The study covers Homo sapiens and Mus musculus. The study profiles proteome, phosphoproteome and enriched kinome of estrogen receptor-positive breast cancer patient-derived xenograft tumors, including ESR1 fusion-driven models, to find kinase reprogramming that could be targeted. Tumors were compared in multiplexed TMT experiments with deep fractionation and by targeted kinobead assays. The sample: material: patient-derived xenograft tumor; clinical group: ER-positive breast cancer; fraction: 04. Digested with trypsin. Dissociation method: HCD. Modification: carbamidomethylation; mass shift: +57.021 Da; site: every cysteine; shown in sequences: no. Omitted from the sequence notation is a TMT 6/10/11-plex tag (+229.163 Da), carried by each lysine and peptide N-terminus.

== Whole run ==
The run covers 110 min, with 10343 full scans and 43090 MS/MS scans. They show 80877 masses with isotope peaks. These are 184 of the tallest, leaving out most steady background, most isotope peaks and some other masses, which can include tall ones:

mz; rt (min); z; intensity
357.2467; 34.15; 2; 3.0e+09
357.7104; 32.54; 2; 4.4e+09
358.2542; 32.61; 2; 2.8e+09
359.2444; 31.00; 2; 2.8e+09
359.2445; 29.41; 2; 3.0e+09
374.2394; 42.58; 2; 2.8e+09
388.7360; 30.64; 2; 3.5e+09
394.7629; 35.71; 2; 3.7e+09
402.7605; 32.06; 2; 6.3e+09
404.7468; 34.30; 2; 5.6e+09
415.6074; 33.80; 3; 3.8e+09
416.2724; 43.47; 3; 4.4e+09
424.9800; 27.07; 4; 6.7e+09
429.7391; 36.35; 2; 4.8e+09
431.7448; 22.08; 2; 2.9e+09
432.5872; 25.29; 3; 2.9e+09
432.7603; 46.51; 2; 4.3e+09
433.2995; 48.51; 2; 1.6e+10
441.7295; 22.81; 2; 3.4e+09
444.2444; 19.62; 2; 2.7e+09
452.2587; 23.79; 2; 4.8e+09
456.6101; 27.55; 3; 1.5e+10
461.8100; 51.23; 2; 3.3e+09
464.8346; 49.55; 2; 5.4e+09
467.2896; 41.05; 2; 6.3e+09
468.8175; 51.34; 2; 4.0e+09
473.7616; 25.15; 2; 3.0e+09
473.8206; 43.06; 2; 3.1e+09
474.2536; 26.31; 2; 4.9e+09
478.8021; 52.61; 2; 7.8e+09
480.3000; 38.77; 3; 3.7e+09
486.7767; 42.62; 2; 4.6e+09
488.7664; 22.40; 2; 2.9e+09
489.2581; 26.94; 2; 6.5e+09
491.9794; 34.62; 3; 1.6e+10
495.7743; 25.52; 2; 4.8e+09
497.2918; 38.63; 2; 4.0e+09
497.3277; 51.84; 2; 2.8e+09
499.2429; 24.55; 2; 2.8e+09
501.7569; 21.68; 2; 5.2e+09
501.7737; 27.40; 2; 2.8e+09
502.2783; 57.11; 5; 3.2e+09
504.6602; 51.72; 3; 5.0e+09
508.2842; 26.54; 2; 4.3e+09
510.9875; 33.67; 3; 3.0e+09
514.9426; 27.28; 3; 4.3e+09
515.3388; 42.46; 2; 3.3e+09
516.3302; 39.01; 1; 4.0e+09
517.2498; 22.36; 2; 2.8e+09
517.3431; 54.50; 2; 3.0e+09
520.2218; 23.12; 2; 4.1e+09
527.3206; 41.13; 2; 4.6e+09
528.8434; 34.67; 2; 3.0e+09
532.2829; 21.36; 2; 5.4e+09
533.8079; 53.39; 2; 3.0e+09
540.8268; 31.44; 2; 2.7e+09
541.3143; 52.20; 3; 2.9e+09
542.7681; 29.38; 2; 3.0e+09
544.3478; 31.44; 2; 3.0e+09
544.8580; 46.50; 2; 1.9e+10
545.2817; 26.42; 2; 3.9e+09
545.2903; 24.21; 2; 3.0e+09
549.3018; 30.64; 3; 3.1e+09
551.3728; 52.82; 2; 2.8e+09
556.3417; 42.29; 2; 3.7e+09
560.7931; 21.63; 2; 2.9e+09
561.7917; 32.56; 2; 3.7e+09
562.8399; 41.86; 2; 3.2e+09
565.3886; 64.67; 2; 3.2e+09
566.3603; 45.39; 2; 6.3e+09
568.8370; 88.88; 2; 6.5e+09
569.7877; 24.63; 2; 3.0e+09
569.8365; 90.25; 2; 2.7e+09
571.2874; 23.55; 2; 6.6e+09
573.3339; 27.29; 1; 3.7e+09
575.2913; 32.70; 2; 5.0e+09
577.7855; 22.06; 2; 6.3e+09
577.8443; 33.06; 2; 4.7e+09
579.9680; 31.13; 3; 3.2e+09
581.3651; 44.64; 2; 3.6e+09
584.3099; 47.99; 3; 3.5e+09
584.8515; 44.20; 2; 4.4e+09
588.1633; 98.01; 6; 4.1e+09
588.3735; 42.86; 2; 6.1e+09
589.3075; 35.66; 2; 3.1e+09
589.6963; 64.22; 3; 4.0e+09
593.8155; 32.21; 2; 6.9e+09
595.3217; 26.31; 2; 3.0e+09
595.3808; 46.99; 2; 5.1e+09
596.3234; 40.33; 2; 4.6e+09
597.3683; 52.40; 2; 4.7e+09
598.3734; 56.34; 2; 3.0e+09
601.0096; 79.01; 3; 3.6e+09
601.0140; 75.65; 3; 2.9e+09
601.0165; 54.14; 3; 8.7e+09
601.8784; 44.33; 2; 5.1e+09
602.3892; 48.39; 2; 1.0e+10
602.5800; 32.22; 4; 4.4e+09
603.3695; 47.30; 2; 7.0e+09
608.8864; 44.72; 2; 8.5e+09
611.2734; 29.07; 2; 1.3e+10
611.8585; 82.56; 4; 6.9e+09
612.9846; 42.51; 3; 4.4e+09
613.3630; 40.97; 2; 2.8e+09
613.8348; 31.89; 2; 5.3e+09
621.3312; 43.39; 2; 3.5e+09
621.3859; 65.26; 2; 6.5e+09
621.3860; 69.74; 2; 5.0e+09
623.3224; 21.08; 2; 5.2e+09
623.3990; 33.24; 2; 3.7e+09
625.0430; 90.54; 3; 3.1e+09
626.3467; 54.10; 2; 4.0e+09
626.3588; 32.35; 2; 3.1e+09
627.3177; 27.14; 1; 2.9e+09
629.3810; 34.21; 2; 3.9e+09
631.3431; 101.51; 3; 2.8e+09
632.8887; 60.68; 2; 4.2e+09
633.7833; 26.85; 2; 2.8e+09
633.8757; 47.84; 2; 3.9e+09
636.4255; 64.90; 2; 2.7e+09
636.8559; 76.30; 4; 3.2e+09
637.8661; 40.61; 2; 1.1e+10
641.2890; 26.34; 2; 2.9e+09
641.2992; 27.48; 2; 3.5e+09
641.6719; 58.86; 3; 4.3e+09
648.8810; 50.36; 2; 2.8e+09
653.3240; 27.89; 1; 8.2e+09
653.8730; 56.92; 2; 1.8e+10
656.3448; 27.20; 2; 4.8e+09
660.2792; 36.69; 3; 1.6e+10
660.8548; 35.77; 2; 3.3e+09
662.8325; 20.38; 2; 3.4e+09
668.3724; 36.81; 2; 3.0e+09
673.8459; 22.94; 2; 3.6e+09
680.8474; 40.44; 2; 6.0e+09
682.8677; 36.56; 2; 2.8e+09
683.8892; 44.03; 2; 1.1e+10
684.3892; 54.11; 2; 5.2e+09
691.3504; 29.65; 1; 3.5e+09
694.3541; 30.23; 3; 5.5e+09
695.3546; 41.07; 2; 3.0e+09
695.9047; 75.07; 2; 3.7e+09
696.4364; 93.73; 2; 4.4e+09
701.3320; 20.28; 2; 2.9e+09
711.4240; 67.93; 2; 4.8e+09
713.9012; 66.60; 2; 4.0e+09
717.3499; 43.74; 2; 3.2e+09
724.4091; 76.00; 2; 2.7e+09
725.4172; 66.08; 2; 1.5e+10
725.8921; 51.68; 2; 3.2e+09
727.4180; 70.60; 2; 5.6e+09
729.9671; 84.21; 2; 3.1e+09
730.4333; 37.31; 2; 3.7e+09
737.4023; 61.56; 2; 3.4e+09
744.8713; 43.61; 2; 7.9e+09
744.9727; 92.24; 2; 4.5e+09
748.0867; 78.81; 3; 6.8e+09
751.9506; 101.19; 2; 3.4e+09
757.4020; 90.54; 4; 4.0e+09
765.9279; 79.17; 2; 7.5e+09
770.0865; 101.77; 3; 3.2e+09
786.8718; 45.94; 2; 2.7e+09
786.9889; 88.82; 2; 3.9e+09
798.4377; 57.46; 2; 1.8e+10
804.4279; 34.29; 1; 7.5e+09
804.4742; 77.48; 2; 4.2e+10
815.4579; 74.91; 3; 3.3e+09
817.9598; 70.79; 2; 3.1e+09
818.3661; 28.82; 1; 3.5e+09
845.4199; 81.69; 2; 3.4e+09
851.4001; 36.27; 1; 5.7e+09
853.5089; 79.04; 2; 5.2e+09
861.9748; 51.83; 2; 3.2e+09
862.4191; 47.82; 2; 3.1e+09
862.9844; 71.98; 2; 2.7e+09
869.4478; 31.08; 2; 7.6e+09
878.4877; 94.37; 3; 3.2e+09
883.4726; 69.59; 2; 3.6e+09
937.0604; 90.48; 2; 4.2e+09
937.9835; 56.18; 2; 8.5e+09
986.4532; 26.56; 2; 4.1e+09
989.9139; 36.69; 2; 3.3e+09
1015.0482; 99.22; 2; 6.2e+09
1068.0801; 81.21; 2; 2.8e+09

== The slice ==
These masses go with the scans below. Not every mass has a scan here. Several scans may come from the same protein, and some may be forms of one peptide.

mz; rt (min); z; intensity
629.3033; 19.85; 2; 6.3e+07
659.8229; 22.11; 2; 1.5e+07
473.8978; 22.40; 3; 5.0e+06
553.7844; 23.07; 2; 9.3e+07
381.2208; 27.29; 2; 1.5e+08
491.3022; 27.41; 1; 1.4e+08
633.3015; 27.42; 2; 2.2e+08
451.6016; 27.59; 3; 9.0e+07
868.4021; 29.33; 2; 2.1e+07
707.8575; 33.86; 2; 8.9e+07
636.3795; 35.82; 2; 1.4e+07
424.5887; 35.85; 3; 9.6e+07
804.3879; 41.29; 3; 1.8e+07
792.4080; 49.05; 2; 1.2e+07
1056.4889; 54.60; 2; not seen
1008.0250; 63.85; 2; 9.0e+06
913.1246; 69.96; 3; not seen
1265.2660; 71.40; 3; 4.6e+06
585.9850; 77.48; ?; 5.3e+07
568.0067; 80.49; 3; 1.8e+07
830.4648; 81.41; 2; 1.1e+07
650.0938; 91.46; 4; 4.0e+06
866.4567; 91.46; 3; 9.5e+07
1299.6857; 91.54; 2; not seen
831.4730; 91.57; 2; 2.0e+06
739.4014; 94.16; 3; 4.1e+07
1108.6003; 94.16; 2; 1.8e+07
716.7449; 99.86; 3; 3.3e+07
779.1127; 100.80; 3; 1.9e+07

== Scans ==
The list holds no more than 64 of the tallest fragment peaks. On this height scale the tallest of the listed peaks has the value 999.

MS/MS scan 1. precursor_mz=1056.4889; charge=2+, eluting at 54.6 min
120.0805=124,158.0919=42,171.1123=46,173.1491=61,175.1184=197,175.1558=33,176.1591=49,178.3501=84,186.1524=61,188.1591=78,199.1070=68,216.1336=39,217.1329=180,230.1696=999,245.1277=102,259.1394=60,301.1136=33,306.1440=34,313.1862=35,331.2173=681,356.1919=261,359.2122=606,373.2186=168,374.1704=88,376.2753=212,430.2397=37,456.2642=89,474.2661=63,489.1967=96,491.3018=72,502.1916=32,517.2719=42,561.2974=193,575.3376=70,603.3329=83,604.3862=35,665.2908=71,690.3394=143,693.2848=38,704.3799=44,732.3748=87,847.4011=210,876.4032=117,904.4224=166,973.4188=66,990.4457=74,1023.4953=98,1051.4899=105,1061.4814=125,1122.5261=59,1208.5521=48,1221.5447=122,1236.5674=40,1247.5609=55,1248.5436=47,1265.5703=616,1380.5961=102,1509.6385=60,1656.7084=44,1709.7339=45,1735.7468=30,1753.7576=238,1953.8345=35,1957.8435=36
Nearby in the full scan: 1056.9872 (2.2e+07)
Fragment matches:
ion	m/z
y(1)	175.1184
y(3)	373.2186
y(4)	474.2661
y(5)	561.2974
y(6)	690.3394
y(8)	876.4032
y(9)	990.4457
y(10)	1061.4814
y(11)	1208.5521
y(12)	1265.5703
y(13)	1380.5961
y(14)	1509.6385
y(15)	1656.7084
y(16)	1753.7576
b(1)	359.2122
b(2)	456.2642
b(3)	603.3329
b(4)	732.3748
b(5)	847.4011
b(6)	904.4224
b(7)	1051.4899
b(8)	1122.5261
b(9)	1236.5674
y(1)-NH3	158.0919
y(2)-NH3	259.1394
y(3)-NH3	356.1919
y(9)-NH3	973.4188
y(12)-H2O	1247.5609
y(12)-NH3	1248.5436
y(16)-H2O	1735.7468
a(1)	331.2173
a(3)	575.3376
a(4)	704.3799
a(7)	1023.4953
int(TP-CO)	171.1123
int(TP)	199.1070
int(PF-CO)	217.1329
int(PF)	245.1277
int(NGE)	301.1136
int(PFE)	374.1704
int(PFED)	489.1967
int(PFEDGF)	693.2848
imm F	120.0805
whole tag	230.1696
Possible identities:
1. EPFEDGFANGEESTPTR (near certain)

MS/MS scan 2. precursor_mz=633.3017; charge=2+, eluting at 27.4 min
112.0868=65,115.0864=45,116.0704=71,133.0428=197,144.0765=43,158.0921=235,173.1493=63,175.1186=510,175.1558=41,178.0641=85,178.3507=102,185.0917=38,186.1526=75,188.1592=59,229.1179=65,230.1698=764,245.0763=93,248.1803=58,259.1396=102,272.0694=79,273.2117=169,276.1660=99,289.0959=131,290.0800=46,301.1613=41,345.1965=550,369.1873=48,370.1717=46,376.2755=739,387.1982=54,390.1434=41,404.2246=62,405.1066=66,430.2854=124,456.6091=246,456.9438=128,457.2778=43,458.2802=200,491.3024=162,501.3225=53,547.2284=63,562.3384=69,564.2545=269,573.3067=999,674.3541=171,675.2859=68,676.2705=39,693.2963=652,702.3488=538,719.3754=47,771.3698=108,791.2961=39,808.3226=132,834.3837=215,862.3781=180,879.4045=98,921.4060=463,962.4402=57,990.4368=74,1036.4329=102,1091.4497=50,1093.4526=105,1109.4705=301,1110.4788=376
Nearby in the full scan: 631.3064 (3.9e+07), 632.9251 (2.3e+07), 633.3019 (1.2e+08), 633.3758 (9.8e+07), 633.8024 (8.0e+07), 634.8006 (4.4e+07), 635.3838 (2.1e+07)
Fragment matches:
ion	m/z
y(1)	175.1186
y(2)	276.1660
y(3)	404.2246
y(4)	564.2545
y(5)	693.2963
y(6)	808.3226
y(7)	921.4060
b(1)	345.1965
b(2)	458.2802
b(3)	573.3067
b(4)	702.3488
b(5)	862.3781
b(6)	990.4368
y(1)-NH3	158.0921
y(2)-NH3	259.1396
y(3)-NH3	387.1982
y(4)-NH3	547.2284
y(5)-H2O	675.2859
y(5)-NH3	676.2705
y(6)-NH3	791.2961
a(2)	430.2854
a(4)	674.3541
a(5)	834.3837
a(6)	962.4402
int(ID)	229.1179
int(DE)	245.0763
int(EC-H2O)	272.0694
int(CQ)	289.0959
int(EC)	290.0800
int(CQT)	390.1434
int(DEC)	405.1066
imm R-NH3	112.0868
imm C(cam)	133.0428
whole tag	230.1698
Possible identities:
1. DIDECQTR (near certain)

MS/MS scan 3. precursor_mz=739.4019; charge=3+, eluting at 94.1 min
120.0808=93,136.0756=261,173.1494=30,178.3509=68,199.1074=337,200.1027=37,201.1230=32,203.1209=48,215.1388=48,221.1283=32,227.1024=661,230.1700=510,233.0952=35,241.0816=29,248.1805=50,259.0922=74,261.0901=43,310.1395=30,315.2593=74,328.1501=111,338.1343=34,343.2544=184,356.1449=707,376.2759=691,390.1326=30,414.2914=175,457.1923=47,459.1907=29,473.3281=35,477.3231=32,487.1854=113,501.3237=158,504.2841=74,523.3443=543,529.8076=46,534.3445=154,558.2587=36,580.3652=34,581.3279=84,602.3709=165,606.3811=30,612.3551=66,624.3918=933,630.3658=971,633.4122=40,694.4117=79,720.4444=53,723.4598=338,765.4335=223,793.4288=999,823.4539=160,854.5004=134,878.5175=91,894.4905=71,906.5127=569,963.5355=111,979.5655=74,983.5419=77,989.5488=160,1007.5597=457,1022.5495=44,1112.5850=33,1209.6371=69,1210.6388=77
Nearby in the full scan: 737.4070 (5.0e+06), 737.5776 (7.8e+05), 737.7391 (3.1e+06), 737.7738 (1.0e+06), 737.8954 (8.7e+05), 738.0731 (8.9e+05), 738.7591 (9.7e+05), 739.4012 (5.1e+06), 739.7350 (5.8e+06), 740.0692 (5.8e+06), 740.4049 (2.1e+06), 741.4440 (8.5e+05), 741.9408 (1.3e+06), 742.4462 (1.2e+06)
Fragment matches:
ion	m/z
y(1)	376.2759
y(2)	523.3443
y(3)	624.3918
y(4)	723.4598
y(5)	854.5004
y(6)	983.5419
y(7)	1112.5850
y(8)	1209.6371
b(1)	343.2544
b(2)	414.2914
b(3)	501.3237
b(4)	630.3658
b(5)	793.4288
b(6)	906.5127
b(7)	1007.5597
y(3)-H2O	606.3811
b(4)-H2O	612.3551
b(7)-H2O	989.5488
a(1)	315.2593
a(3)	473.3281
a(4)	602.3709
a(5)	765.4335
a(6)	878.5175
a(7)	979.5655
int(TP)	199.1074
int(VT)	201.1230
int(LT)	215.1388
int(PE)	227.1024
int(EM-CO)	233.0952
int(EE-H2O)	241.0816
int(EE)	259.0922
int(EM)	261.0901
int(TPE-H2O)	310.1395
int(TPE)	328.1501
int(PEE-H2O)	338.1343
int(PEE)	356.1449
int(EEM)	390.1326
int(TPEE)	457.1923
int(PEEM)	487.1854
imm F	120.0808
imm Y	136.0756
whole tag	230.1700
y(8)+i	1210.6388
Possible identities:
1. LASEYLTPEEMVTFK (near certain)

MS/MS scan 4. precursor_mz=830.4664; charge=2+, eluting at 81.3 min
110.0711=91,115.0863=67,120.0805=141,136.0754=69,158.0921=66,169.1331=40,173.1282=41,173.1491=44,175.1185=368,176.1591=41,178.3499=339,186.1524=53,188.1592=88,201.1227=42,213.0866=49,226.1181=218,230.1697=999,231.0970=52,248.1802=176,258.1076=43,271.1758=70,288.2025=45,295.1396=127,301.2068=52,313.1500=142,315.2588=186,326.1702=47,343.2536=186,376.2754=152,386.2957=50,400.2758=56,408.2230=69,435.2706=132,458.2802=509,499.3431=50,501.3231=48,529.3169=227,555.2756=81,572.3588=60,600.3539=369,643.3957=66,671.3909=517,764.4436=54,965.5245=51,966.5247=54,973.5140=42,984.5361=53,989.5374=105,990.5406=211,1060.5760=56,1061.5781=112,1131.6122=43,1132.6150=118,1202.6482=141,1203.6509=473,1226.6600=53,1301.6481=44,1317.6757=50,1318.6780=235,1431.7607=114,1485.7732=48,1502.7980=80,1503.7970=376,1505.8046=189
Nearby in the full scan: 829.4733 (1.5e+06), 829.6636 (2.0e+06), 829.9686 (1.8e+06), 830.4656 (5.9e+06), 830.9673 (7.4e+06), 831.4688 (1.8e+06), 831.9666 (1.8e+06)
Fragment matches:
ion	m/z
y(1)	175.1185
y(2)	288.2025
y(3)	435.2706
y(8)	989.5374
y(9)	1060.5760
y(10)	1131.6122
y(11)	1202.6482
y(12)	1317.6757
b(1)	343.2536
b(2)	458.2802
b(3)	529.3169
b(4)	600.3539
b(5)	671.3909
y(1)-NH3	158.0921
y(2)-NH3	271.1758
b(8)-H2O	965.5245
a(1)	315.2588
a(3)	501.3231
a(4)	572.3588
a(5)	643.3957
int(DAA)	258.1076
int(PQS-H2O)	295.1396
int(PQS)	313.1500
int(PQSLE)	555.2756
imm F	120.0805
whole tag	230.1697
b(8)-H2O+i	966.5247
Possible identities:
1. LDAAAPQSLEFLR (near certain)

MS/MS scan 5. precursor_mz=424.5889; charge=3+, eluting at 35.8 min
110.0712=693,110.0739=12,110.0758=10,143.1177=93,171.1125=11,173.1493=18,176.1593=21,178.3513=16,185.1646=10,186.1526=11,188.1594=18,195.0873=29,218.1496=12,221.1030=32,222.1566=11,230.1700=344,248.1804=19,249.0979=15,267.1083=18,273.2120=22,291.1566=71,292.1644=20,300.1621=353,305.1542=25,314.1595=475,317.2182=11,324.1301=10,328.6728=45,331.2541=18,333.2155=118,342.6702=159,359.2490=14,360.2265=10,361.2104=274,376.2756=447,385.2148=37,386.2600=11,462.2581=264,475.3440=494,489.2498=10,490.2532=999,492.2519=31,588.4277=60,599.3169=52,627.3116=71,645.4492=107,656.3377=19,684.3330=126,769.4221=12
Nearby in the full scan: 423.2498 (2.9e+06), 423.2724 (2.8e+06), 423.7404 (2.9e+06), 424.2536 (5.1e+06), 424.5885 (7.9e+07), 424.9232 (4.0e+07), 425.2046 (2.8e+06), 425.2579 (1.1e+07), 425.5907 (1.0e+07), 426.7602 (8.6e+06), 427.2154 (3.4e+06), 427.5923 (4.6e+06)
Fragment matches:
ion	m/z
y(1)	376.2756
y(2)	475.3440
y(3)	588.4277
y(4)	645.4492
b(1)	361.2104
b(2)	490.2532
b(3)	627.3116
b(3)²⁺	314.1595
b(4)	684.3330
b(4)²⁺	342.6702
y(1)-NH3	359.2490
b(3)-H2O²⁺	305.1542
a(1)	333.2155
a(2)	462.2581
a(3)	599.3169
a(4)	656.3377
int(GI-CO)	143.1177
int(GI)	171.1125
int(HG)	195.0873
int(EH-H2O)	249.0979
int(EH)	267.1083
int(EHG)	324.1301
imm H	110.0712
whole tag	230.1700
Possible identities:
1. MEHGIVK (near certain)

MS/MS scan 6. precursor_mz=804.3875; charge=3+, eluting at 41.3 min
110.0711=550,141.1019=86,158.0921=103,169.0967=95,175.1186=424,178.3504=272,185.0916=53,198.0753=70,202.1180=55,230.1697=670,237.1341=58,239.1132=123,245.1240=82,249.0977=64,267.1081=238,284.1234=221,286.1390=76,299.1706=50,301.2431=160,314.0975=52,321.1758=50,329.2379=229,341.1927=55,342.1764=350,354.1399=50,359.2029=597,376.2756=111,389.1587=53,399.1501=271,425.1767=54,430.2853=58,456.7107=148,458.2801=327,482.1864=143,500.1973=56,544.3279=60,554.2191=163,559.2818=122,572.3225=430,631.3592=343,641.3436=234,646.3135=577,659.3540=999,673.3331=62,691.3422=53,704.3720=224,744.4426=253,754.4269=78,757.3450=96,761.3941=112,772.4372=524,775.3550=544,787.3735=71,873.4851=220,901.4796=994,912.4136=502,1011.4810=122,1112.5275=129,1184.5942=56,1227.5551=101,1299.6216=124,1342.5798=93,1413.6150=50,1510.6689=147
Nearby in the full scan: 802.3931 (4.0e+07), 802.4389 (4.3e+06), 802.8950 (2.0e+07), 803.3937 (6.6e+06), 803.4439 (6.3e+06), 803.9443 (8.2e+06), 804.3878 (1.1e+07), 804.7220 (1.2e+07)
Fragment matches:
ion	m/z
y(1)	175.1186
y(3)	359.2029
y(5)	559.2818
y(6)	646.3135
y(7)	775.3550
y(8)	912.4136
y(8)²⁺	456.7107
y(9)	1011.4810
y(10)	1112.5275
y(11)	1227.5551
y(12)	1342.5798
y(13)	1413.6150
y(14)	1510.6689
b(1)	329.2379
b(2)	458.2801
b(3)	572.3225
b(4)	659.3540
b(5)	772.4372
b(6)	901.4796
b(9)	1184.5942
b(10)	1299.6216
y(1)-NH3	158.0921
y(2)-NH3	245.1240
y(3)-H2O	341.1927
y(3)-NH3	342.1764
y(7)-H2O	757.3450
b(4)-H2O	641.3436
b(5)-H2O	754.4269
a(1)	301.2431
a(2)	430.2853
a(3)	544.3279
a(4)	631.3592
a(5)	744.4426
a(6)	873.4851
int(PA-CO)	141.1019
int(PA)	169.0967
int(PS)	185.0916
int(VH)	237.1341
int(HE-CO)	239.1132
int(HE-H2O)	249.0977
int(HE)	267.1081
int(PAD)	284.1234
int(HES)	354.1399
int(PADD)	399.1501
int(HESA)	425.1767
int(PADDT)	500.1973
imm H	110.0711
whole tag	230.1697
Possible identities:
1. VENSLEPADDTVHESAEPSR (near certain)

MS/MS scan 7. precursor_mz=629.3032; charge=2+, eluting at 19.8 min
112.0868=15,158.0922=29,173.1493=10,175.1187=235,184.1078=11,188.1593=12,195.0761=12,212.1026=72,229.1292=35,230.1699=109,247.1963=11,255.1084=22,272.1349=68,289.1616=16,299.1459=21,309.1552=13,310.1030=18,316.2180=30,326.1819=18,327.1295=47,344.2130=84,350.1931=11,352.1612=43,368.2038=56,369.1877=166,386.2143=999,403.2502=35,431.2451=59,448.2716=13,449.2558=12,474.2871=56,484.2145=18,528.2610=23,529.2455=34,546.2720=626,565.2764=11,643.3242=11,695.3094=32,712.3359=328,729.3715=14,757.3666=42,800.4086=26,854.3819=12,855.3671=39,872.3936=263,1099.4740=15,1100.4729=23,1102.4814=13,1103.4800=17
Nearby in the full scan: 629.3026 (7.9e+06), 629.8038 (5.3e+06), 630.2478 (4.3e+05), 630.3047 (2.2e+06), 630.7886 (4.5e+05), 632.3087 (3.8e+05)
Fragment matches:
ion	m/z
y(1)	175.1187
y(2)	289.1616
y(3)	386.2143
y(6)	712.3359
b(1)	344.2130
b(2)	431.2451
b(3)	546.2720
b(4)	643.3242
b(5)	757.3666
b(6)	872.3936
y(1)-NH3	158.0922
y(2)-NH3	272.1349
y(3)-H2O	368.2038
y(3)-NH3	369.1877
y(4)-NH3	484.2145
y(6)-NH3	695.3094
b(3)-H2O	528.2610
b(3)-NH3	529.2455
b(6)-H2O	854.3819
b(6)-NH3	855.3671
a(1)	316.2180
a(2)	403.2502
a(5)	729.3715
int(PN-CO)	184.1078
int(PN)	212.1026
int(DPN)	327.1295
imm R-NH3	112.0868
whole tag	230.1699
Possible identities:
1. NSDPNDPNR (near certain)

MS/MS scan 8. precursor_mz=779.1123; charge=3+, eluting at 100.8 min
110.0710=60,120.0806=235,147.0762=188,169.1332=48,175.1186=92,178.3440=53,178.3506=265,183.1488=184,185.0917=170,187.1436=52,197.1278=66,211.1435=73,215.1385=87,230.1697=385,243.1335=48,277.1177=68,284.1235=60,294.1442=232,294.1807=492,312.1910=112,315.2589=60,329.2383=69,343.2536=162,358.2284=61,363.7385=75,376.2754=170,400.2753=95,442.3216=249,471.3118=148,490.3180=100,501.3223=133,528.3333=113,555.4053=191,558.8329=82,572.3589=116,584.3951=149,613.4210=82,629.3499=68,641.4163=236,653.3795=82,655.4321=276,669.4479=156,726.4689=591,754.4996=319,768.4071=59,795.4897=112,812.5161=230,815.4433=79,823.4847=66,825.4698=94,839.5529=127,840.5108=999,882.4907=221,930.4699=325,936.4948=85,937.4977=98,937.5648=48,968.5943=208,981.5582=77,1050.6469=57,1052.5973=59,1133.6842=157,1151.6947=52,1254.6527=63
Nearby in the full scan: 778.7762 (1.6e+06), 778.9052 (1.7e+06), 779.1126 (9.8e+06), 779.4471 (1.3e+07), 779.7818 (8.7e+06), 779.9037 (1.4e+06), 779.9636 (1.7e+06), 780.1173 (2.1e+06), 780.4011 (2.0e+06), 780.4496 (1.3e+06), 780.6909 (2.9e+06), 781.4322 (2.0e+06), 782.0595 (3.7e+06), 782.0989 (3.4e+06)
Fragment matches:
ion	m/z
y(1)	175.1186
y(5)	629.3499
y(7)	825.4698
y(8)	882.4907
y(9)	981.5582
y(10)	1052.5973
y(12)	1254.6527
b(1)	358.2284
b(2)	471.3118
b(3)	584.3951
b(4)	655.4321
b(5)	726.4689
b(6)	839.5529
b(7)	968.5943
imm H	110.0710
imm F	120.0806
whole tag	230.1697
Possible identities:
1. QLLAALEISDAVGPVFLGHR (near certain)

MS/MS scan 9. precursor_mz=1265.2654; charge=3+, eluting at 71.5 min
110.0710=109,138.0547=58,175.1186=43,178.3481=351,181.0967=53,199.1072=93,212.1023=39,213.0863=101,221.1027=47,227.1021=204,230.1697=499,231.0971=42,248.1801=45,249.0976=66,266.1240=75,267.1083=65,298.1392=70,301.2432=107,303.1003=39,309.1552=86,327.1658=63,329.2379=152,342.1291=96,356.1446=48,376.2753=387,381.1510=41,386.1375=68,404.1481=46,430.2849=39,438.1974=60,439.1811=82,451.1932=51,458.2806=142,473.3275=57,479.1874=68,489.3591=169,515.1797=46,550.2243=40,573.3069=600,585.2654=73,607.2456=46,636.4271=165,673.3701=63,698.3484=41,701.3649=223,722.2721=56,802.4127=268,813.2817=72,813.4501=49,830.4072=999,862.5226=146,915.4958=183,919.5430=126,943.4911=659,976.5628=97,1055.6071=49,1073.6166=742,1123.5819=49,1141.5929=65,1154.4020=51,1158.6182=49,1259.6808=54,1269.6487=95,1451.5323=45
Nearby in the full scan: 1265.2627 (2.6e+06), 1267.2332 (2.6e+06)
Fragment matches:
ion	m/z
y(1)	376.2753
y(2)	489.3591
y(3)	636.4271
y(5)	862.5226
y(6)	919.5430
y(7)	976.5628
y(8)	1073.6166
y(10)	1259.6808
b(1)	329.2379
b(2)	458.2806
b(3)	573.3069
b(4)	701.3649
b(5)	830.4072
b(6)	943.4911
b(8)	1141.5929
b(9)	1269.6487
y(8)-H2O	1055.6071
b(8)-H2O	1123.5819
a(1)	301.2432
a(2)	430.2849
a(4)	673.3701
a(5)	802.4127
a(6)	915.4958
int(PT-H2O)	181.0967
int(PT)	199.1072
int(PGG)	212.1023
int(PD)	213.0863
int(PE)	227.1021
int(EH-H2O)	249.0976
int(HQ)	266.1240
int(EH)	267.1083
int(PEA)	298.1392
int(PGGP)	309.1552
int(PTQ)	327.1658
int(PDE)	342.1291
int(HQD)	381.1510
int(PGGPE)	438.1974
int(PDEH)	479.1874
int(PGGPEF)	585.2654
int(PDEHQ)	607.2456
int(PDEHQD)	722.2721
imm H	110.0710
whole tag	230.1697
Possible identities:
1. VEDQELPTQPEAPDEHQDMDADPGGPEFLK with an M+1 precursor (very likely)
2. VEDQELPTQPEAPDEHQ[Deamidated]DMDADPGGPEFLK (long shot)
Either deamidation, or the instrument picked a heavier isotope.

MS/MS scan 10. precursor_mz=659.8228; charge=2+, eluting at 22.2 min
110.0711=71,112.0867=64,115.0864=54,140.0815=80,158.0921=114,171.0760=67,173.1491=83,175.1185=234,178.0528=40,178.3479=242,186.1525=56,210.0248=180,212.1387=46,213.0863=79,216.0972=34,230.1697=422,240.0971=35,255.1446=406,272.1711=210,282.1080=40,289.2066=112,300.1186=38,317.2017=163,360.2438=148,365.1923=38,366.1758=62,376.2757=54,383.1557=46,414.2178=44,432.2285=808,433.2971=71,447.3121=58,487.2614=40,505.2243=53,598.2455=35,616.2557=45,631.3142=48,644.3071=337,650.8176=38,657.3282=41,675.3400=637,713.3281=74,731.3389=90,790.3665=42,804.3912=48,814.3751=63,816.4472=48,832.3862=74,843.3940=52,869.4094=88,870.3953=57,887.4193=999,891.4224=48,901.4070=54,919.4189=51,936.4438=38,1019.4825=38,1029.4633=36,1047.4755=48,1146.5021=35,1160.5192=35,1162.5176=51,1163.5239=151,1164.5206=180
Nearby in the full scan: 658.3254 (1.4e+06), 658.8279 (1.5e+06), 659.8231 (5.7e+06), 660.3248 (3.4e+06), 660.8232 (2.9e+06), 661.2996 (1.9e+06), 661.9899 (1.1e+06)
Fragment matches:
ion	m/z
y(1)	175.1185
y(2)	272.1711
y(4)	487.2614
y(6)	675.3400
y(7)	790.3665
y(8)	887.4193
b(1)	317.2017
b(2)	432.2285
b(4)	644.3071
b(5)	731.3389
b(6)	832.3862
b(7)	919.4189
b(8)	1047.4755
y(1)-NH3	158.0921
y(2)-NH3	255.1446
y(6)-H2O	657.3282
y(8)-H2O	869.4094
y(8)-NH3	870.3953
b(2)-H2O	414.2178
b(5)-H2O	713.3281
b(6)-H2O	814.3751
b(7)-H2O	901.4070
b(8)-H2O	1029.4633
a(1)	289.2066
a(6)	804.3912
a(7)	891.4224
a(8)	1019.4825
precursor-H2O²⁺	650.8176
int(DP)	213.0863
int(SQ)	216.0972
int(PDS-H2O)	282.1080
int(PDS)	300.1186
int(PDSTSQ)	616.2557
imm R-NH3	112.0867
whole tag	230.1697
Possible identities:
1. SDPDSTSQPR (near certain)

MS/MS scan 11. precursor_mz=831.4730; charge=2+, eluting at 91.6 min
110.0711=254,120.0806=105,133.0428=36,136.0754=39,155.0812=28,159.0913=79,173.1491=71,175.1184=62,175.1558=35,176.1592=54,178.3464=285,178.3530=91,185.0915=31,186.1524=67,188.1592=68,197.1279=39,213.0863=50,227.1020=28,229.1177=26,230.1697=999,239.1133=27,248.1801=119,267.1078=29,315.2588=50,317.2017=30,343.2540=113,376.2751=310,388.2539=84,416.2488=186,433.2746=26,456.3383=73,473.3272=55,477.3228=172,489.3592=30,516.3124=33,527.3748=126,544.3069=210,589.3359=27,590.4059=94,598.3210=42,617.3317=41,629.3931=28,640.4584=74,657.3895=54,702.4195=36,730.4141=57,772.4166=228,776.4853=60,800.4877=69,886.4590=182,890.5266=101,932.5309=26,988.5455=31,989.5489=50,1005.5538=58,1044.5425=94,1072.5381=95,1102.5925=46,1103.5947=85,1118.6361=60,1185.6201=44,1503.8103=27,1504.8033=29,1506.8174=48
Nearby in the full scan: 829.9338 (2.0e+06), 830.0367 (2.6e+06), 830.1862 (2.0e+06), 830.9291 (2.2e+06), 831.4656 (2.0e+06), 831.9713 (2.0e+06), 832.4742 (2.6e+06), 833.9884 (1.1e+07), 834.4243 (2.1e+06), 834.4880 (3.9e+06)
Fragment matches:
ion	m/z
y(1)	376.2751
y(2)	477.3228
y(3)	590.4059
y(4)	776.4853
y(5)	890.5266
y(6)	1005.5538
y(7)	1118.6361
b(1)	416.2488
b(2)	544.3069
b(3)	657.3895
b(4)	772.4166
b(5)	886.4590
b(6)	1072.5381
b(7)	1185.6201
a(1)	388.2539
a(2)	516.3124
a(3)	629.3931
a(6)	1044.5425
imm W	159.0913
whole tag	230.1697
Possible identities:
1. WQLDNWLTK (near certain)

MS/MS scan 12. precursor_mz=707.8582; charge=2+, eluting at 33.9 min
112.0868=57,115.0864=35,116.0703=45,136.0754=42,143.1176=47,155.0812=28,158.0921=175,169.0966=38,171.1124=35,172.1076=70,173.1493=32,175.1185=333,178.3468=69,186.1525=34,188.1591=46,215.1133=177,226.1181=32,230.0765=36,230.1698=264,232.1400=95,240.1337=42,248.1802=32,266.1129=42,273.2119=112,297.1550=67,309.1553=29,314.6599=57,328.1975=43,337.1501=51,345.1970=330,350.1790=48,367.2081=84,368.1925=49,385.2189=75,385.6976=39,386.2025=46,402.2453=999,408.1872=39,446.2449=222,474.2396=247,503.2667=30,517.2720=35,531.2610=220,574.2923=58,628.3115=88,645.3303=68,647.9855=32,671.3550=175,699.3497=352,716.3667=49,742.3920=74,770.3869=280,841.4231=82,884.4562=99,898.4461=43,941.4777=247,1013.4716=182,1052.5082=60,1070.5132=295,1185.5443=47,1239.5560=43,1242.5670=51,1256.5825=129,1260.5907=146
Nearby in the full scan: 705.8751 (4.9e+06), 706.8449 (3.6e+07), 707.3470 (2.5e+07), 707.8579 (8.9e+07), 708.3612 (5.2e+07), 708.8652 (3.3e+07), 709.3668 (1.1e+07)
Fragment matches:
ion	m/z
y(1)	175.1185
y(2)	232.1400
y(4)	402.2453
y(5)	517.2720
y(6)	574.2923
y(7)	645.3303
y(8)	716.3667
y(10)	884.4562
y(11)	941.4777
b(1)	345.1970
b(2)	474.2396
b(3)	531.2610
b(4)	628.3115
b(5)	699.3497
b(6)	770.3869
b(7)	841.4231
b(8)	898.4461
b(9)	1013.4716
y(1)-NH3	158.0921
y(2)-NH3	215.1133
y(3)-NH3	328.1975
y(4)-NH3	385.2189
y(12)-H2O	1052.5082
a(2)	446.2449
a(3)	503.2667
a(5)	671.3550
a(6)	742.3920
int(GL-CO)	143.1176
int(GP)	155.0812
int(PA)	169.0966
int(GL)	171.1124
int(GPA)	226.1181
int(GDG)	230.0765
int(PAA)	240.1337
int(GPAA)	297.1550
int(PAAAG)	368.1925
imm R-NH3	112.0868
whole tag	230.1698
Possible identities:
1. DEGPAAAGDGLGR (near certain)

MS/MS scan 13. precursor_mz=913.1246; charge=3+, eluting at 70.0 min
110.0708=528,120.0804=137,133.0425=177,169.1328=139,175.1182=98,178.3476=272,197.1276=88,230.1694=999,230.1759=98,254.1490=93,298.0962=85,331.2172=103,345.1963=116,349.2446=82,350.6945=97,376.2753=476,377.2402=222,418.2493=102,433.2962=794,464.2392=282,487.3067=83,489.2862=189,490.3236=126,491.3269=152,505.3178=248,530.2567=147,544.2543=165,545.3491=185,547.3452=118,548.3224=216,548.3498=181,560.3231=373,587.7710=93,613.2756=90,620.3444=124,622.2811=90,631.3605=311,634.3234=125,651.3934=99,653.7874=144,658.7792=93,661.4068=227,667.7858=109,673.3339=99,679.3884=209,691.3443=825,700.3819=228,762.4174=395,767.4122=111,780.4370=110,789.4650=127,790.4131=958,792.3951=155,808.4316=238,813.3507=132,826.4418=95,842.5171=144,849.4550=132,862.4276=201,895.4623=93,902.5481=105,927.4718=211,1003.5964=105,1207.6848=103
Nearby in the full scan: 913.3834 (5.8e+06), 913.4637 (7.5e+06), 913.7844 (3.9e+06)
Fragment matches:
ion	m/z
y(1)	376.2753
y(2)	433.2962
y(3)	548.3224
y(4)	661.4068
y(5)	789.4650
y(6)	902.5481
y(7)	1003.5964
y(9)	1207.6848
b(1)	345.1963
b(4)	634.3234
b(5)	691.3443
b(6)	790.4131
b(7)	927.4718
b(7)²⁺	464.2392
b(8)²⁺	544.2543
b(9)²⁺	587.7710
b(10)²⁺	667.7858
b(5)-H2O	673.3339
b(10)-H2O²⁺	658.7792
a(2)	418.2493
a(6)	762.4174
int(PV-CO)	169.1328
int(PV)	197.1276
int(PVG)	254.1490
int(HC)	298.0962
imm H	110.0708
imm F	120.0804
imm C(cam)	133.0425
whole tag	230.1694
Possible identities:
1. DTSTGVHCSCPVGFTLQLDGK (near certain)

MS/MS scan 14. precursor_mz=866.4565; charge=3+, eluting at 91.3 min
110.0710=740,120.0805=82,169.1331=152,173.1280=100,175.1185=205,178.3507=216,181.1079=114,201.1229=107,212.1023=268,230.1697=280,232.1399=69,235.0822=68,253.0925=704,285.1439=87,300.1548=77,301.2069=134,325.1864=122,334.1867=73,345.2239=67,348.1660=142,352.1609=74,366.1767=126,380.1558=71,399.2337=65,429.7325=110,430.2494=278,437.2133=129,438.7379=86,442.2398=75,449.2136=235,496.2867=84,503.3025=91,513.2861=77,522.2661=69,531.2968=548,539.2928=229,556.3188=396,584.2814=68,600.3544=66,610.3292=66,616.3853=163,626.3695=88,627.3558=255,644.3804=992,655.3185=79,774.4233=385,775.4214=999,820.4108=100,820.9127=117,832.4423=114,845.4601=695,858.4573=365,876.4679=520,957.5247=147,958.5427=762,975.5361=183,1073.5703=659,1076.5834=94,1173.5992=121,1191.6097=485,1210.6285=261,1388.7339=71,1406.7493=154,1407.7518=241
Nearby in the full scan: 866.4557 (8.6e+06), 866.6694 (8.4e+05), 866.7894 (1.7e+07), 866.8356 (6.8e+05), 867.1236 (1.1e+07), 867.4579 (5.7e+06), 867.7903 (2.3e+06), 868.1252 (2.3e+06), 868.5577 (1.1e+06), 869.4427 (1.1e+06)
Fragment matches:
ion	m/z
y(1)	175.1185
y(2)	232.1399
y(3)	345.2239
y(5)	556.3188
y(6)	627.3558
y(7)	774.4233
y(8)	845.4601
y(9)	958.5427
y(10)	1073.5703
y(11)	1210.6285
y(13)	1406.7493
b(1)	301.2069
b(2)	430.2494
b(3)	531.2968
b(4)	644.3804
b(5)	775.4214
b(6)	876.4679
b(7)	975.5361
b(8)	1076.5834
b(9)	1191.6097
b(13)²⁺	820.4108
y(4)-NH3	442.2398
y(5)-NH3	539.2928
y(6)-NH3	610.3292
y(13)-H2O	1388.7339
b(3)-H2O	513.2861
b(4)-H2O	626.3695
b(6)-H2O	858.4573
b(7)-H2O	957.5247
b(9)-H2O	1173.5992
a(3)	503.3025
a(4)	616.3853
int(TV-CO)	173.1280
int(TV)	201.1229
int(PN)	212.1023
int(HD)	253.0925
int(DIA)	300.1548
int(PNL)	325.1864
int(PVH)	334.1867
int(VHD)	352.1609
int(HDI)	366.1767
int(HDIA)	437.2133
int(DPVH)	449.2136
imm H	110.0710
imm F	120.0805
whole tag	230.1697
b(13)²⁺+i	820.9127
y(13)+i	1407.7518
Possible identities:
1. AETLMTVTDPVHDIAFAPNLGR (near certain)

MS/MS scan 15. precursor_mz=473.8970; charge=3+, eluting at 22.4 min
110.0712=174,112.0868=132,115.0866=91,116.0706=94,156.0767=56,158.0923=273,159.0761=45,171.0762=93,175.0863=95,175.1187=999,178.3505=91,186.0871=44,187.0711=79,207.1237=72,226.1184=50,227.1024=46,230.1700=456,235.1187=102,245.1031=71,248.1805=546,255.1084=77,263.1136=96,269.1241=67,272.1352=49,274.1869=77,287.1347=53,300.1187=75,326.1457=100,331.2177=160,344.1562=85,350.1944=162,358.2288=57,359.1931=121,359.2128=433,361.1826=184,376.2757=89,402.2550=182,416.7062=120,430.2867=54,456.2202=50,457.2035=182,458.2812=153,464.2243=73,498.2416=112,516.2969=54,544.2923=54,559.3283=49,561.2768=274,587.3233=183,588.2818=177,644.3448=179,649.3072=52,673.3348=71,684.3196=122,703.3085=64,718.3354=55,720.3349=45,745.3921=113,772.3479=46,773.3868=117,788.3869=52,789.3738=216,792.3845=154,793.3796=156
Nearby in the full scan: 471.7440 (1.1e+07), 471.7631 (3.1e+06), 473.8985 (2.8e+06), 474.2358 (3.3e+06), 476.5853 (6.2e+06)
Fragment matches: no assignments
Possible identities: unknown

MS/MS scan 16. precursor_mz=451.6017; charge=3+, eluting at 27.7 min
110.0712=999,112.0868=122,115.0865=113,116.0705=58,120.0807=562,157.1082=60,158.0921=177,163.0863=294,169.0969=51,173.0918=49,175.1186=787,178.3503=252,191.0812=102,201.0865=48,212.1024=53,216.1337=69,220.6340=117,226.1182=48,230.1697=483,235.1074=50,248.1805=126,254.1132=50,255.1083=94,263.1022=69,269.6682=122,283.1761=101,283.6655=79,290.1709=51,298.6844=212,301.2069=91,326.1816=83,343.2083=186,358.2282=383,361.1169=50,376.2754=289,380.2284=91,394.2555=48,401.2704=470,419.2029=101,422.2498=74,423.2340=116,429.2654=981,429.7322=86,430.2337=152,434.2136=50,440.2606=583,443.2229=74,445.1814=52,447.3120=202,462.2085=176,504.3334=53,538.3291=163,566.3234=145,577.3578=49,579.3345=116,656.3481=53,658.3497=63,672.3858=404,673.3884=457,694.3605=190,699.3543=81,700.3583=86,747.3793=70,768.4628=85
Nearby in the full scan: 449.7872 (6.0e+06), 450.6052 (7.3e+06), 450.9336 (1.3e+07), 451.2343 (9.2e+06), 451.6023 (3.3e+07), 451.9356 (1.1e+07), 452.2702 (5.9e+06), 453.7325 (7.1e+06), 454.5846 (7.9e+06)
Fragment matches: no assignments
Possible identities: no peptide assigned

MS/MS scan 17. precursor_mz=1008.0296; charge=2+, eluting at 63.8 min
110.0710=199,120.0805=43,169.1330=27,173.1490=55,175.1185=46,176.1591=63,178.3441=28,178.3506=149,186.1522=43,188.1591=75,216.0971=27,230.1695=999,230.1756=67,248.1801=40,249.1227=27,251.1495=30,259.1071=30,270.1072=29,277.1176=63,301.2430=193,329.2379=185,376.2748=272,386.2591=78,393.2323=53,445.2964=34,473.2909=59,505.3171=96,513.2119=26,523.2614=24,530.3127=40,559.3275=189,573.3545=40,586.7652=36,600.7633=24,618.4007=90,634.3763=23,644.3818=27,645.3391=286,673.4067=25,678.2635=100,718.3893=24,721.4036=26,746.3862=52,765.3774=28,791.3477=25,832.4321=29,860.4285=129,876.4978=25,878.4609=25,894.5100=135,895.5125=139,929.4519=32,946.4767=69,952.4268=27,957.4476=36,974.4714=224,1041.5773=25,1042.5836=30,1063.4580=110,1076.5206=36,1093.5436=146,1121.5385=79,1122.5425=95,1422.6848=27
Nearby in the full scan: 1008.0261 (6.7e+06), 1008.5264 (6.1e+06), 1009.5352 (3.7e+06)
Fragment matches:
ion	m/z
y(1)	376.2748
y(2)	505.3171
y(3)	618.4007
y(5)	894.5100
y(6)	1041.5773
b(1)	329.2379
b(2)	386.2591
b(3)	473.2909
b(4)	530.3127
b(5)	645.3391
b(6)	746.3862
b(7)	860.4285
b(8)	974.4714
b(9)	1121.5385
y(5)-H2O	876.4978
b(8)-NH3	957.4476
a(1)	301.2430
a(3)	445.2964
a(6)	718.3893
a(7)	832.4321
a(8)	946.4767
a(9)	1093.5436
imm F	120.0805
whole tag	230.1695
y(5)+i	895.5125
y(6)+i	1042.5836
b(9)+i	1122.5425
Possible identities:
1. VGSGDTNNFP[Oxidation]YLEK (likely)

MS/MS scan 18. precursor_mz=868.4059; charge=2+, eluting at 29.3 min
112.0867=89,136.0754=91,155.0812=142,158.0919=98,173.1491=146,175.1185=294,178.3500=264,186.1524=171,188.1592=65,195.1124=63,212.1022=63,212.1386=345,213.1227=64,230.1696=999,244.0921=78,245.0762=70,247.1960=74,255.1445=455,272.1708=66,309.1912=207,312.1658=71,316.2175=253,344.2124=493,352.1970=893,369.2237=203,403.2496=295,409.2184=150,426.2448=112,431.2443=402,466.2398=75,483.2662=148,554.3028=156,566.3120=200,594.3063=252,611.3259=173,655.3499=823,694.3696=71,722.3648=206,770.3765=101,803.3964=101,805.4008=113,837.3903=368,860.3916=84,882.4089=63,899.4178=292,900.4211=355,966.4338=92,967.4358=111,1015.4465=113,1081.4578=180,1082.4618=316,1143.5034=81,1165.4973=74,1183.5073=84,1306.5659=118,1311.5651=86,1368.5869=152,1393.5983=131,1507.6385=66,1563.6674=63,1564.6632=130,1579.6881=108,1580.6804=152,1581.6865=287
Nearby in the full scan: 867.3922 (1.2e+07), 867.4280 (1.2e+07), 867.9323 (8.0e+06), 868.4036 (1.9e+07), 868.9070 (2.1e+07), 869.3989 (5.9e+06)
Fragment matches:
ion	m/z
y(1)	175.1185
y(2)	272.1708
y(3)	369.2237
y(4)	426.2448
y(5)	483.2662
y(6)	554.3028
y(7)	655.3499
y(8)	770.3765
y(9)	899.4178
b(1)	344.2124
b(2)	431.2443
b(3)	594.3063
b(4)	722.3648
b(5)	837.3903
b(6)	966.4338
b(7)	1081.4578
y(1)-NH3	158.0919
y(2)-NH3	255.1445
y(3)-NH3	352.1970
y(4)-NH3	409.2184
y(5)-NH3	466.2398
a(1)	316.2175
a(2)	403.2496
a(3)	566.3120
a(4)	694.3696
int(GP)	155.0812
int(PP)	195.1124
int(GGP)	212.1022
int(QD)	244.0921
int(DE)	245.0762
imm R-NH3	112.0867
imm Y	136.0754
whole tag	230.1696
b(6)+i	967.4358
Possible identities:
1. NSYQDEDTAGGPPR (near certain)

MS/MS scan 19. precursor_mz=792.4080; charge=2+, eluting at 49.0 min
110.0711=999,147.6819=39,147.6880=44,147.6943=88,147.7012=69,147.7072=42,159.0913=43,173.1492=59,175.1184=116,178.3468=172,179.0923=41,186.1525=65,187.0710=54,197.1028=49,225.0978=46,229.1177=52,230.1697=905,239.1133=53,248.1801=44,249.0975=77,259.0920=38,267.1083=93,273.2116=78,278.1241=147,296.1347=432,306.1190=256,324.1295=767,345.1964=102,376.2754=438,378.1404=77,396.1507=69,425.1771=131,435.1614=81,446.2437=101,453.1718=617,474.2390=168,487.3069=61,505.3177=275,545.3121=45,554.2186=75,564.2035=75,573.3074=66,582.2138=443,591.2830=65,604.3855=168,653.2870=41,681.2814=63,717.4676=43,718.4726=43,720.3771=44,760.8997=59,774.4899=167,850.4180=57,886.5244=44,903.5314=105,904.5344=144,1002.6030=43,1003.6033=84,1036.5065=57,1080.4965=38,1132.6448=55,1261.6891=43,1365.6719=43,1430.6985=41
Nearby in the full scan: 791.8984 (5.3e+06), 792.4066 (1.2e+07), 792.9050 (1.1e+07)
Fragment matches:
ion	m/z
y(1)	376.2754
y(2)	505.3177
b(1)	345.1964
b(2)	474.2390
b(3)	573.3074
b(4)	720.3771
y(2)-H2O	487.3069
a(2)	446.2437
a(3)	545.3121
whole tag	230.1697
Possible identities:
1. DEVFEETEK (very likely)

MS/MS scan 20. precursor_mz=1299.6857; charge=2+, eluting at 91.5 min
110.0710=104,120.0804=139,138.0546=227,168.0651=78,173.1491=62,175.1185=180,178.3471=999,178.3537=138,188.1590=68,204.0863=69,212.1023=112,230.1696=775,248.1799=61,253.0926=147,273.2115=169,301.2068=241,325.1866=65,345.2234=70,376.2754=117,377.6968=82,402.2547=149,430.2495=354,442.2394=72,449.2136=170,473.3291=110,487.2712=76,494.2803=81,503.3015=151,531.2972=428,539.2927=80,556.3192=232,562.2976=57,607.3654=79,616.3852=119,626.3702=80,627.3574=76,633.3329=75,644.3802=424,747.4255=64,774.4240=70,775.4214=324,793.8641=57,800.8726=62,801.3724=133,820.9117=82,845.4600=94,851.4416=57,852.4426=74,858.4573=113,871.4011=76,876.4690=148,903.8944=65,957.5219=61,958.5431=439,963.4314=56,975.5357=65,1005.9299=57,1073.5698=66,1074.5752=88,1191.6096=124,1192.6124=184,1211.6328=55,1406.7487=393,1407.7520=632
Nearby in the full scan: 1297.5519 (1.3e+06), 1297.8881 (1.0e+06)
Fragment matches:
ion	m/z
y(1)	175.1185
y(3)	345.2234
y(5)	556.3192
y(6)	627.3574
y(7)	774.4240
y(8)	845.4600
y(9)	958.5431
y(10)	1073.5698
y(13)	1406.7487
b(1)	301.2068
b(2)	430.2495
b(3)	531.2972
b(4)	644.3802
b(5)	775.4214
b(6)	876.4690
b(7)	975.5357
b(9)	1191.6096
y(4)-NH3	442.2394
y(5)-NH3	539.2927
y(11)-H2O	1192.6124
y(16)-H2O²⁺	852.4426
b(4)-H2O	626.3702
b(6)-H2O	858.4573
b(7)-H2O	957.5219
a(1)	273.2115
a(2)	402.2547
a(3)	503.3015
a(4)	616.3852
a(5)	747.4255
int(PN)	212.1023
int(HD)	253.0926
int(PNL)	325.1866
int(DPVH)	449.2136
int(PVHDI)	562.2976
int(PVHDIA)	633.3329
imm H	110.0710
imm F	120.0804
whole tag	230.1696
y(10)+i	1074.5752
y(13)+i	1407.7520
Possible identities:
1. AETLMTVTDPVHDIAFAPNLGR with an M+1 precursor (near certain)

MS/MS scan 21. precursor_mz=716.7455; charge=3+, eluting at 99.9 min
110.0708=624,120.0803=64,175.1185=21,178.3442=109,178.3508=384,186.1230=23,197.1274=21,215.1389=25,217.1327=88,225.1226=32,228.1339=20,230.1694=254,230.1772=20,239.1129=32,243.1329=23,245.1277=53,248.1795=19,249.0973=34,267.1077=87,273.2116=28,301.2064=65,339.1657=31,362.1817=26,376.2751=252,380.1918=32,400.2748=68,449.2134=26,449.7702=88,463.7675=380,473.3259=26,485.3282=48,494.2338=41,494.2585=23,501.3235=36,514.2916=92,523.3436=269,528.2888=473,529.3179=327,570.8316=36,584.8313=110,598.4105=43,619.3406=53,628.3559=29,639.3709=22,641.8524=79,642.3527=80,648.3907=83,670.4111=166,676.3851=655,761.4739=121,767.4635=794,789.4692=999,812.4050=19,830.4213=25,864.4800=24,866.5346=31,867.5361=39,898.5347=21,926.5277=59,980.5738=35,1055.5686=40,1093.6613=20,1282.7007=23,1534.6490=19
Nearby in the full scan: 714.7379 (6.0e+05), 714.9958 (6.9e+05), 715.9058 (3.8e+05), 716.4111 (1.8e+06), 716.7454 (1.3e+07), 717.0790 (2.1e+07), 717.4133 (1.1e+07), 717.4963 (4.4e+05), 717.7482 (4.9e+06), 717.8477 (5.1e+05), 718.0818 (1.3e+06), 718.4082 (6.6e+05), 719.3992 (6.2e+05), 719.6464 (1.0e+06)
Fragment matches:
ion	m/z
y(1)	376.2751
y(2)	523.3436
y(3)	670.4111
y(4)	767.4635
y(5)	866.5346
y(6)	980.5738
y(7)	1093.6613
b(1)	301.2064
b(2)	400.2748
b(3)	529.3179
b(4)	676.3851
b(5)	789.4692
b(6)	926.5277
b(6)²⁺	463.7675
b(7)	1055.5686
b(7)²⁺	528.2888
b(8)²⁺	584.8313
b(9)	1282.7007
b(9)²⁺	641.8524
a(1)	273.2116
a(3)	501.3235
a(4)	648.3907
a(5)	761.4739
a(6)	898.5347
int(VP)	197.1274
int(EL-CO)	215.1389
int(PF-CO)	217.1327
int(EL-H2O)	225.1226
int(LN)	228.1339
int(HE-CO)	239.1129
int(EL)	243.1329
int(PF)	245.1277
int(HE-H2O)	249.0973
int(HE)	267.1077
int(LHE-H2O)	362.1817
int(LHE)	380.1918
int(HELN)	494.2338
imm H	110.0708
imm F	120.0803
whole tag	230.1694
b(9)²⁺+i	642.3527
Possible identities:
1. AVEFLHELNVPFFK (near certain)

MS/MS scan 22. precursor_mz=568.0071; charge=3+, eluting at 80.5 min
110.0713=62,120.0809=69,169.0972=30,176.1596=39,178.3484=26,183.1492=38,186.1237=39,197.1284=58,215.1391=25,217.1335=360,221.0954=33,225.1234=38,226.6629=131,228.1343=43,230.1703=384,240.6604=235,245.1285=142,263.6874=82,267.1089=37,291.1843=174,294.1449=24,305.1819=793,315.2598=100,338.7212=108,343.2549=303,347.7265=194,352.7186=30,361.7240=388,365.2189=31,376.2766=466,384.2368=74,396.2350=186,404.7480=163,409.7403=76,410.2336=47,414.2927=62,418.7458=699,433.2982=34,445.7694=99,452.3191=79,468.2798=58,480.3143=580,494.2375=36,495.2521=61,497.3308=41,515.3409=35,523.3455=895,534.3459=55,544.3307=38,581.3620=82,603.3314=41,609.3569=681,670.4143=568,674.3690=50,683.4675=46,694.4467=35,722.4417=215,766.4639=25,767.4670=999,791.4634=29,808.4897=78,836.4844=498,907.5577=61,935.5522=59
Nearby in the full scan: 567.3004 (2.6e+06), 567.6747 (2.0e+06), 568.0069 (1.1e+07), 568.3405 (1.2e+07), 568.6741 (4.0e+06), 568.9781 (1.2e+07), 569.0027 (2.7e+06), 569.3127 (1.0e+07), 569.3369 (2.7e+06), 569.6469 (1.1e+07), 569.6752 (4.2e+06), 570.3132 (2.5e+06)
Compared with scan 21, the neutral mass is about 446.22 Da lighter. The peaks in common include that scan's y(1), y(2), y(3) and y(4). Shifted by that mass, divided by the ion's charge: scan 21's b(5) to 343.2549 (b(1) here), b(6) to 480.3143 (b(2) here), b(6)²⁺ to 240.6604 (b(2)²⁺ here), b(7) to 609.3569 (b(3) here), b(7)²⁺ to 305.1819 (b(3)²⁺ here).
Fragment matches:
ion	m/z
y(1)	376.2766
y(2)	523.3455
y(3)	670.4143
y(4)	767.4670
y(4)²⁺	384.2368
b(1)	343.2549
b(2)	480.3143
b(2)²⁺	240.6604
b(3)	609.3569
b(3)²⁺	305.1819
b(4)	722.4417
b(4)²⁺	361.7240
b(5)	836.4844
b(5)²⁺	418.7458
b(6)	935.5522
b(6)²⁺	468.2798
b(4)-H2O²⁺	352.7186
b(5)-H2O²⁺	409.7403
b(5)-NH3²⁺	410.2336
a(1)	315.2598
a(2)	452.3191
a(3)	581.3620
a(4)	694.4467
a(5)	808.4897
a(6)	907.5577
int(VP)	197.1284
int(PF-CO)	217.1335
int(LN)	228.1343
int(PF)	245.1285
int(HE)	267.1089
int(HELN)	494.2375
imm H	110.0713
imm F	120.0809
whole tag	230.1703
Possible identities:
1. LHELNVPFFK (near certain)

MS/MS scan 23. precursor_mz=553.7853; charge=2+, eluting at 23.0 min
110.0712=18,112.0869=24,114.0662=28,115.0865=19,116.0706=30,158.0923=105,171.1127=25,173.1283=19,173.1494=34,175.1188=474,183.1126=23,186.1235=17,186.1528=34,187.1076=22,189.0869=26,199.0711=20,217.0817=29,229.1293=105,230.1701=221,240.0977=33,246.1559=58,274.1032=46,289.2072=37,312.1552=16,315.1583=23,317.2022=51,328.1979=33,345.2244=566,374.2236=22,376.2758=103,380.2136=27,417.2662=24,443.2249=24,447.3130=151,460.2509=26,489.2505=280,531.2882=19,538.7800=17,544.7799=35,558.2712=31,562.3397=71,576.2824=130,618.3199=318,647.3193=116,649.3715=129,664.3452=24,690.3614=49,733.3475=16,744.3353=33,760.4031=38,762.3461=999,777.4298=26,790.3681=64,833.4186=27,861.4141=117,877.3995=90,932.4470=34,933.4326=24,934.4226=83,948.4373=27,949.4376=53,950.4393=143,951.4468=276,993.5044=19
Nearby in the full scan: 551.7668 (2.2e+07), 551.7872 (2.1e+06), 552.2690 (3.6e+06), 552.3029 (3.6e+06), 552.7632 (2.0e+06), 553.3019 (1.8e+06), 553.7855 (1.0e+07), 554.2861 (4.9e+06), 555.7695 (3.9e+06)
Fragment matches:
ion	m/z
y(1)	175.1188
y(2)	246.1559
y(3)	345.2244
y(4)	460.2509
y(5)	531.2882
y(6)	618.3199
y(7)	733.3475
y(8)	790.3681
b(1)	317.2022
b(2)	374.2236
b(3)	489.2505
b(4)	576.2824
b(5)	647.3193
b(6)	762.3461
b(7)	861.4141
b(8)	932.4470
y(1)-NH3	158.0923
y(2)-NH3	229.1293
y(3)-NH3	328.1979
y(4)-NH3	443.2249
b(4)-H2O	558.2712
b(6)-H2O	744.3353
a(1)	289.2072
a(7)	833.4186
precursor-H2O²⁺	544.7799
int(VA)	171.1127
int(DSA)	274.1032
imm R-NH3	112.0869
whole tag	230.1701
Possible identities:
1. SGDSADVAR (near certain)

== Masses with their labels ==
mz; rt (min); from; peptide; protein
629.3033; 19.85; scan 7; NSDPNDPNR; SRPK1
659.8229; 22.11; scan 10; SDPDSTSQPR; DNMBP
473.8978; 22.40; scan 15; unassigned; -
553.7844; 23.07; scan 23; SGDSADVAR; DNMBP
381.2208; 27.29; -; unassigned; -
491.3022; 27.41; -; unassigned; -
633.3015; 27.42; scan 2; DIDECQTR; SCUBE2
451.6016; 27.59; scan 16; unassigned; -
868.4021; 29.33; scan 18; NSYQDEDTAGGPPR; DNMBP
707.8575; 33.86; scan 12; DEGPAAAGDGLGR; SLC12A2
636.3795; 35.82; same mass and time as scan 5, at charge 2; MEHGIVK; ACTR1A
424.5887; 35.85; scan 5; MEHGIVK; ACTR1A
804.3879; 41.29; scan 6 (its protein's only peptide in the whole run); VENSLEPADDTVHESAEPSR; EFNA5 (rests on one peptide)
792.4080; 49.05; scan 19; DEVFEETEK; DNMBP
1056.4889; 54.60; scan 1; EPFEDGFANGEESTPTR; SLC12A2
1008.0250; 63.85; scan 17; VGSGDTNNFP[Oxidation]YLEK (uncertain); NANS, if the peptide is right
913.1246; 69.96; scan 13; DTSTGVHCSCPVGFTLQLDGK; SCUBE2
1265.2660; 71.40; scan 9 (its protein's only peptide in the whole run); VEDQELPTQPEAPDEHQDMDADPGGPEFLK with an M+1 precursor; FLYWCH1 (rests on one peptide)
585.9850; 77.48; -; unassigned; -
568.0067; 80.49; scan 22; LHELNVPFFK; NANS
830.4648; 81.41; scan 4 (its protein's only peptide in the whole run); LDAAAPQSLEFLR; FLYWCH1 (rests on one peptide)
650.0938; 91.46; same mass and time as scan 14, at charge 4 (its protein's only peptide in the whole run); AETLMTVTDPVHDIAFAPNLGR; SEH1L (rests on one peptide)
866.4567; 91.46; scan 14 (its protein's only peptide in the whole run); AETLMTVTDPVHDIAFAPNLGR; SEH1L (rests on one peptide)
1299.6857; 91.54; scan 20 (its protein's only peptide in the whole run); AETLMTVTDPVHDIAFAPNLGR with an M+1 precursor; SEH1L (rests on one peptide)
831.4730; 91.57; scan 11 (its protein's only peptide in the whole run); WQLDNWLTK; AFF1 (rests on one peptide)
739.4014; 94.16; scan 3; LASEYLTPEEMVTFK; SART1
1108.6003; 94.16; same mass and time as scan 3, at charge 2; LASEYLTPEEMVTFK; SART1
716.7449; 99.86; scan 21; AVEFLHELNVPFFK; NANS
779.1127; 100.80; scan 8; QLLAALEISDAVGPVFLGHR; DNMBP

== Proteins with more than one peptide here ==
- Scans 1 and 12: 2 peptides of Solute carrier family 12 member 2 (SLC12A2, P55011, Homo sapiens). These scans cover residues 58-70 and 253-269 of its 1212 residues.
- Scans 2 and 13: 2 peptides of Signal peptide, CUB and EGF-like domain-containing protein 2 (SCUBE2, Q9NQ36, Homo sapiens). These scans cover residues 299-319 and 323-330 of its 999 residues.
- Scans 4 and 9: 2 peptides of FLYWCH-type zinc finger-containing protein 1 (FLYWCH1, Q4VC44, Homo sapiens). These scans cover residues 106-118 and 394-423 of its 716 residues.
- Scans 8, 10, 18, 19 and 23: 5 peptides of Dynamin-binding protein (DNMBP, Q6XZF7, Homo sapiens). These scans cover residues 373-386, 840-859, 1020-1028 and 1436-1454 of its 1577 residues.
- Scans 21 and 22: 2 peptides of N-acetylneuraminate-9-phosphate synthase (NANS, Q9NR45, Homo sapiens). These scans cover residues 118-131 of its 359 residues. Scan 17 may belong here too.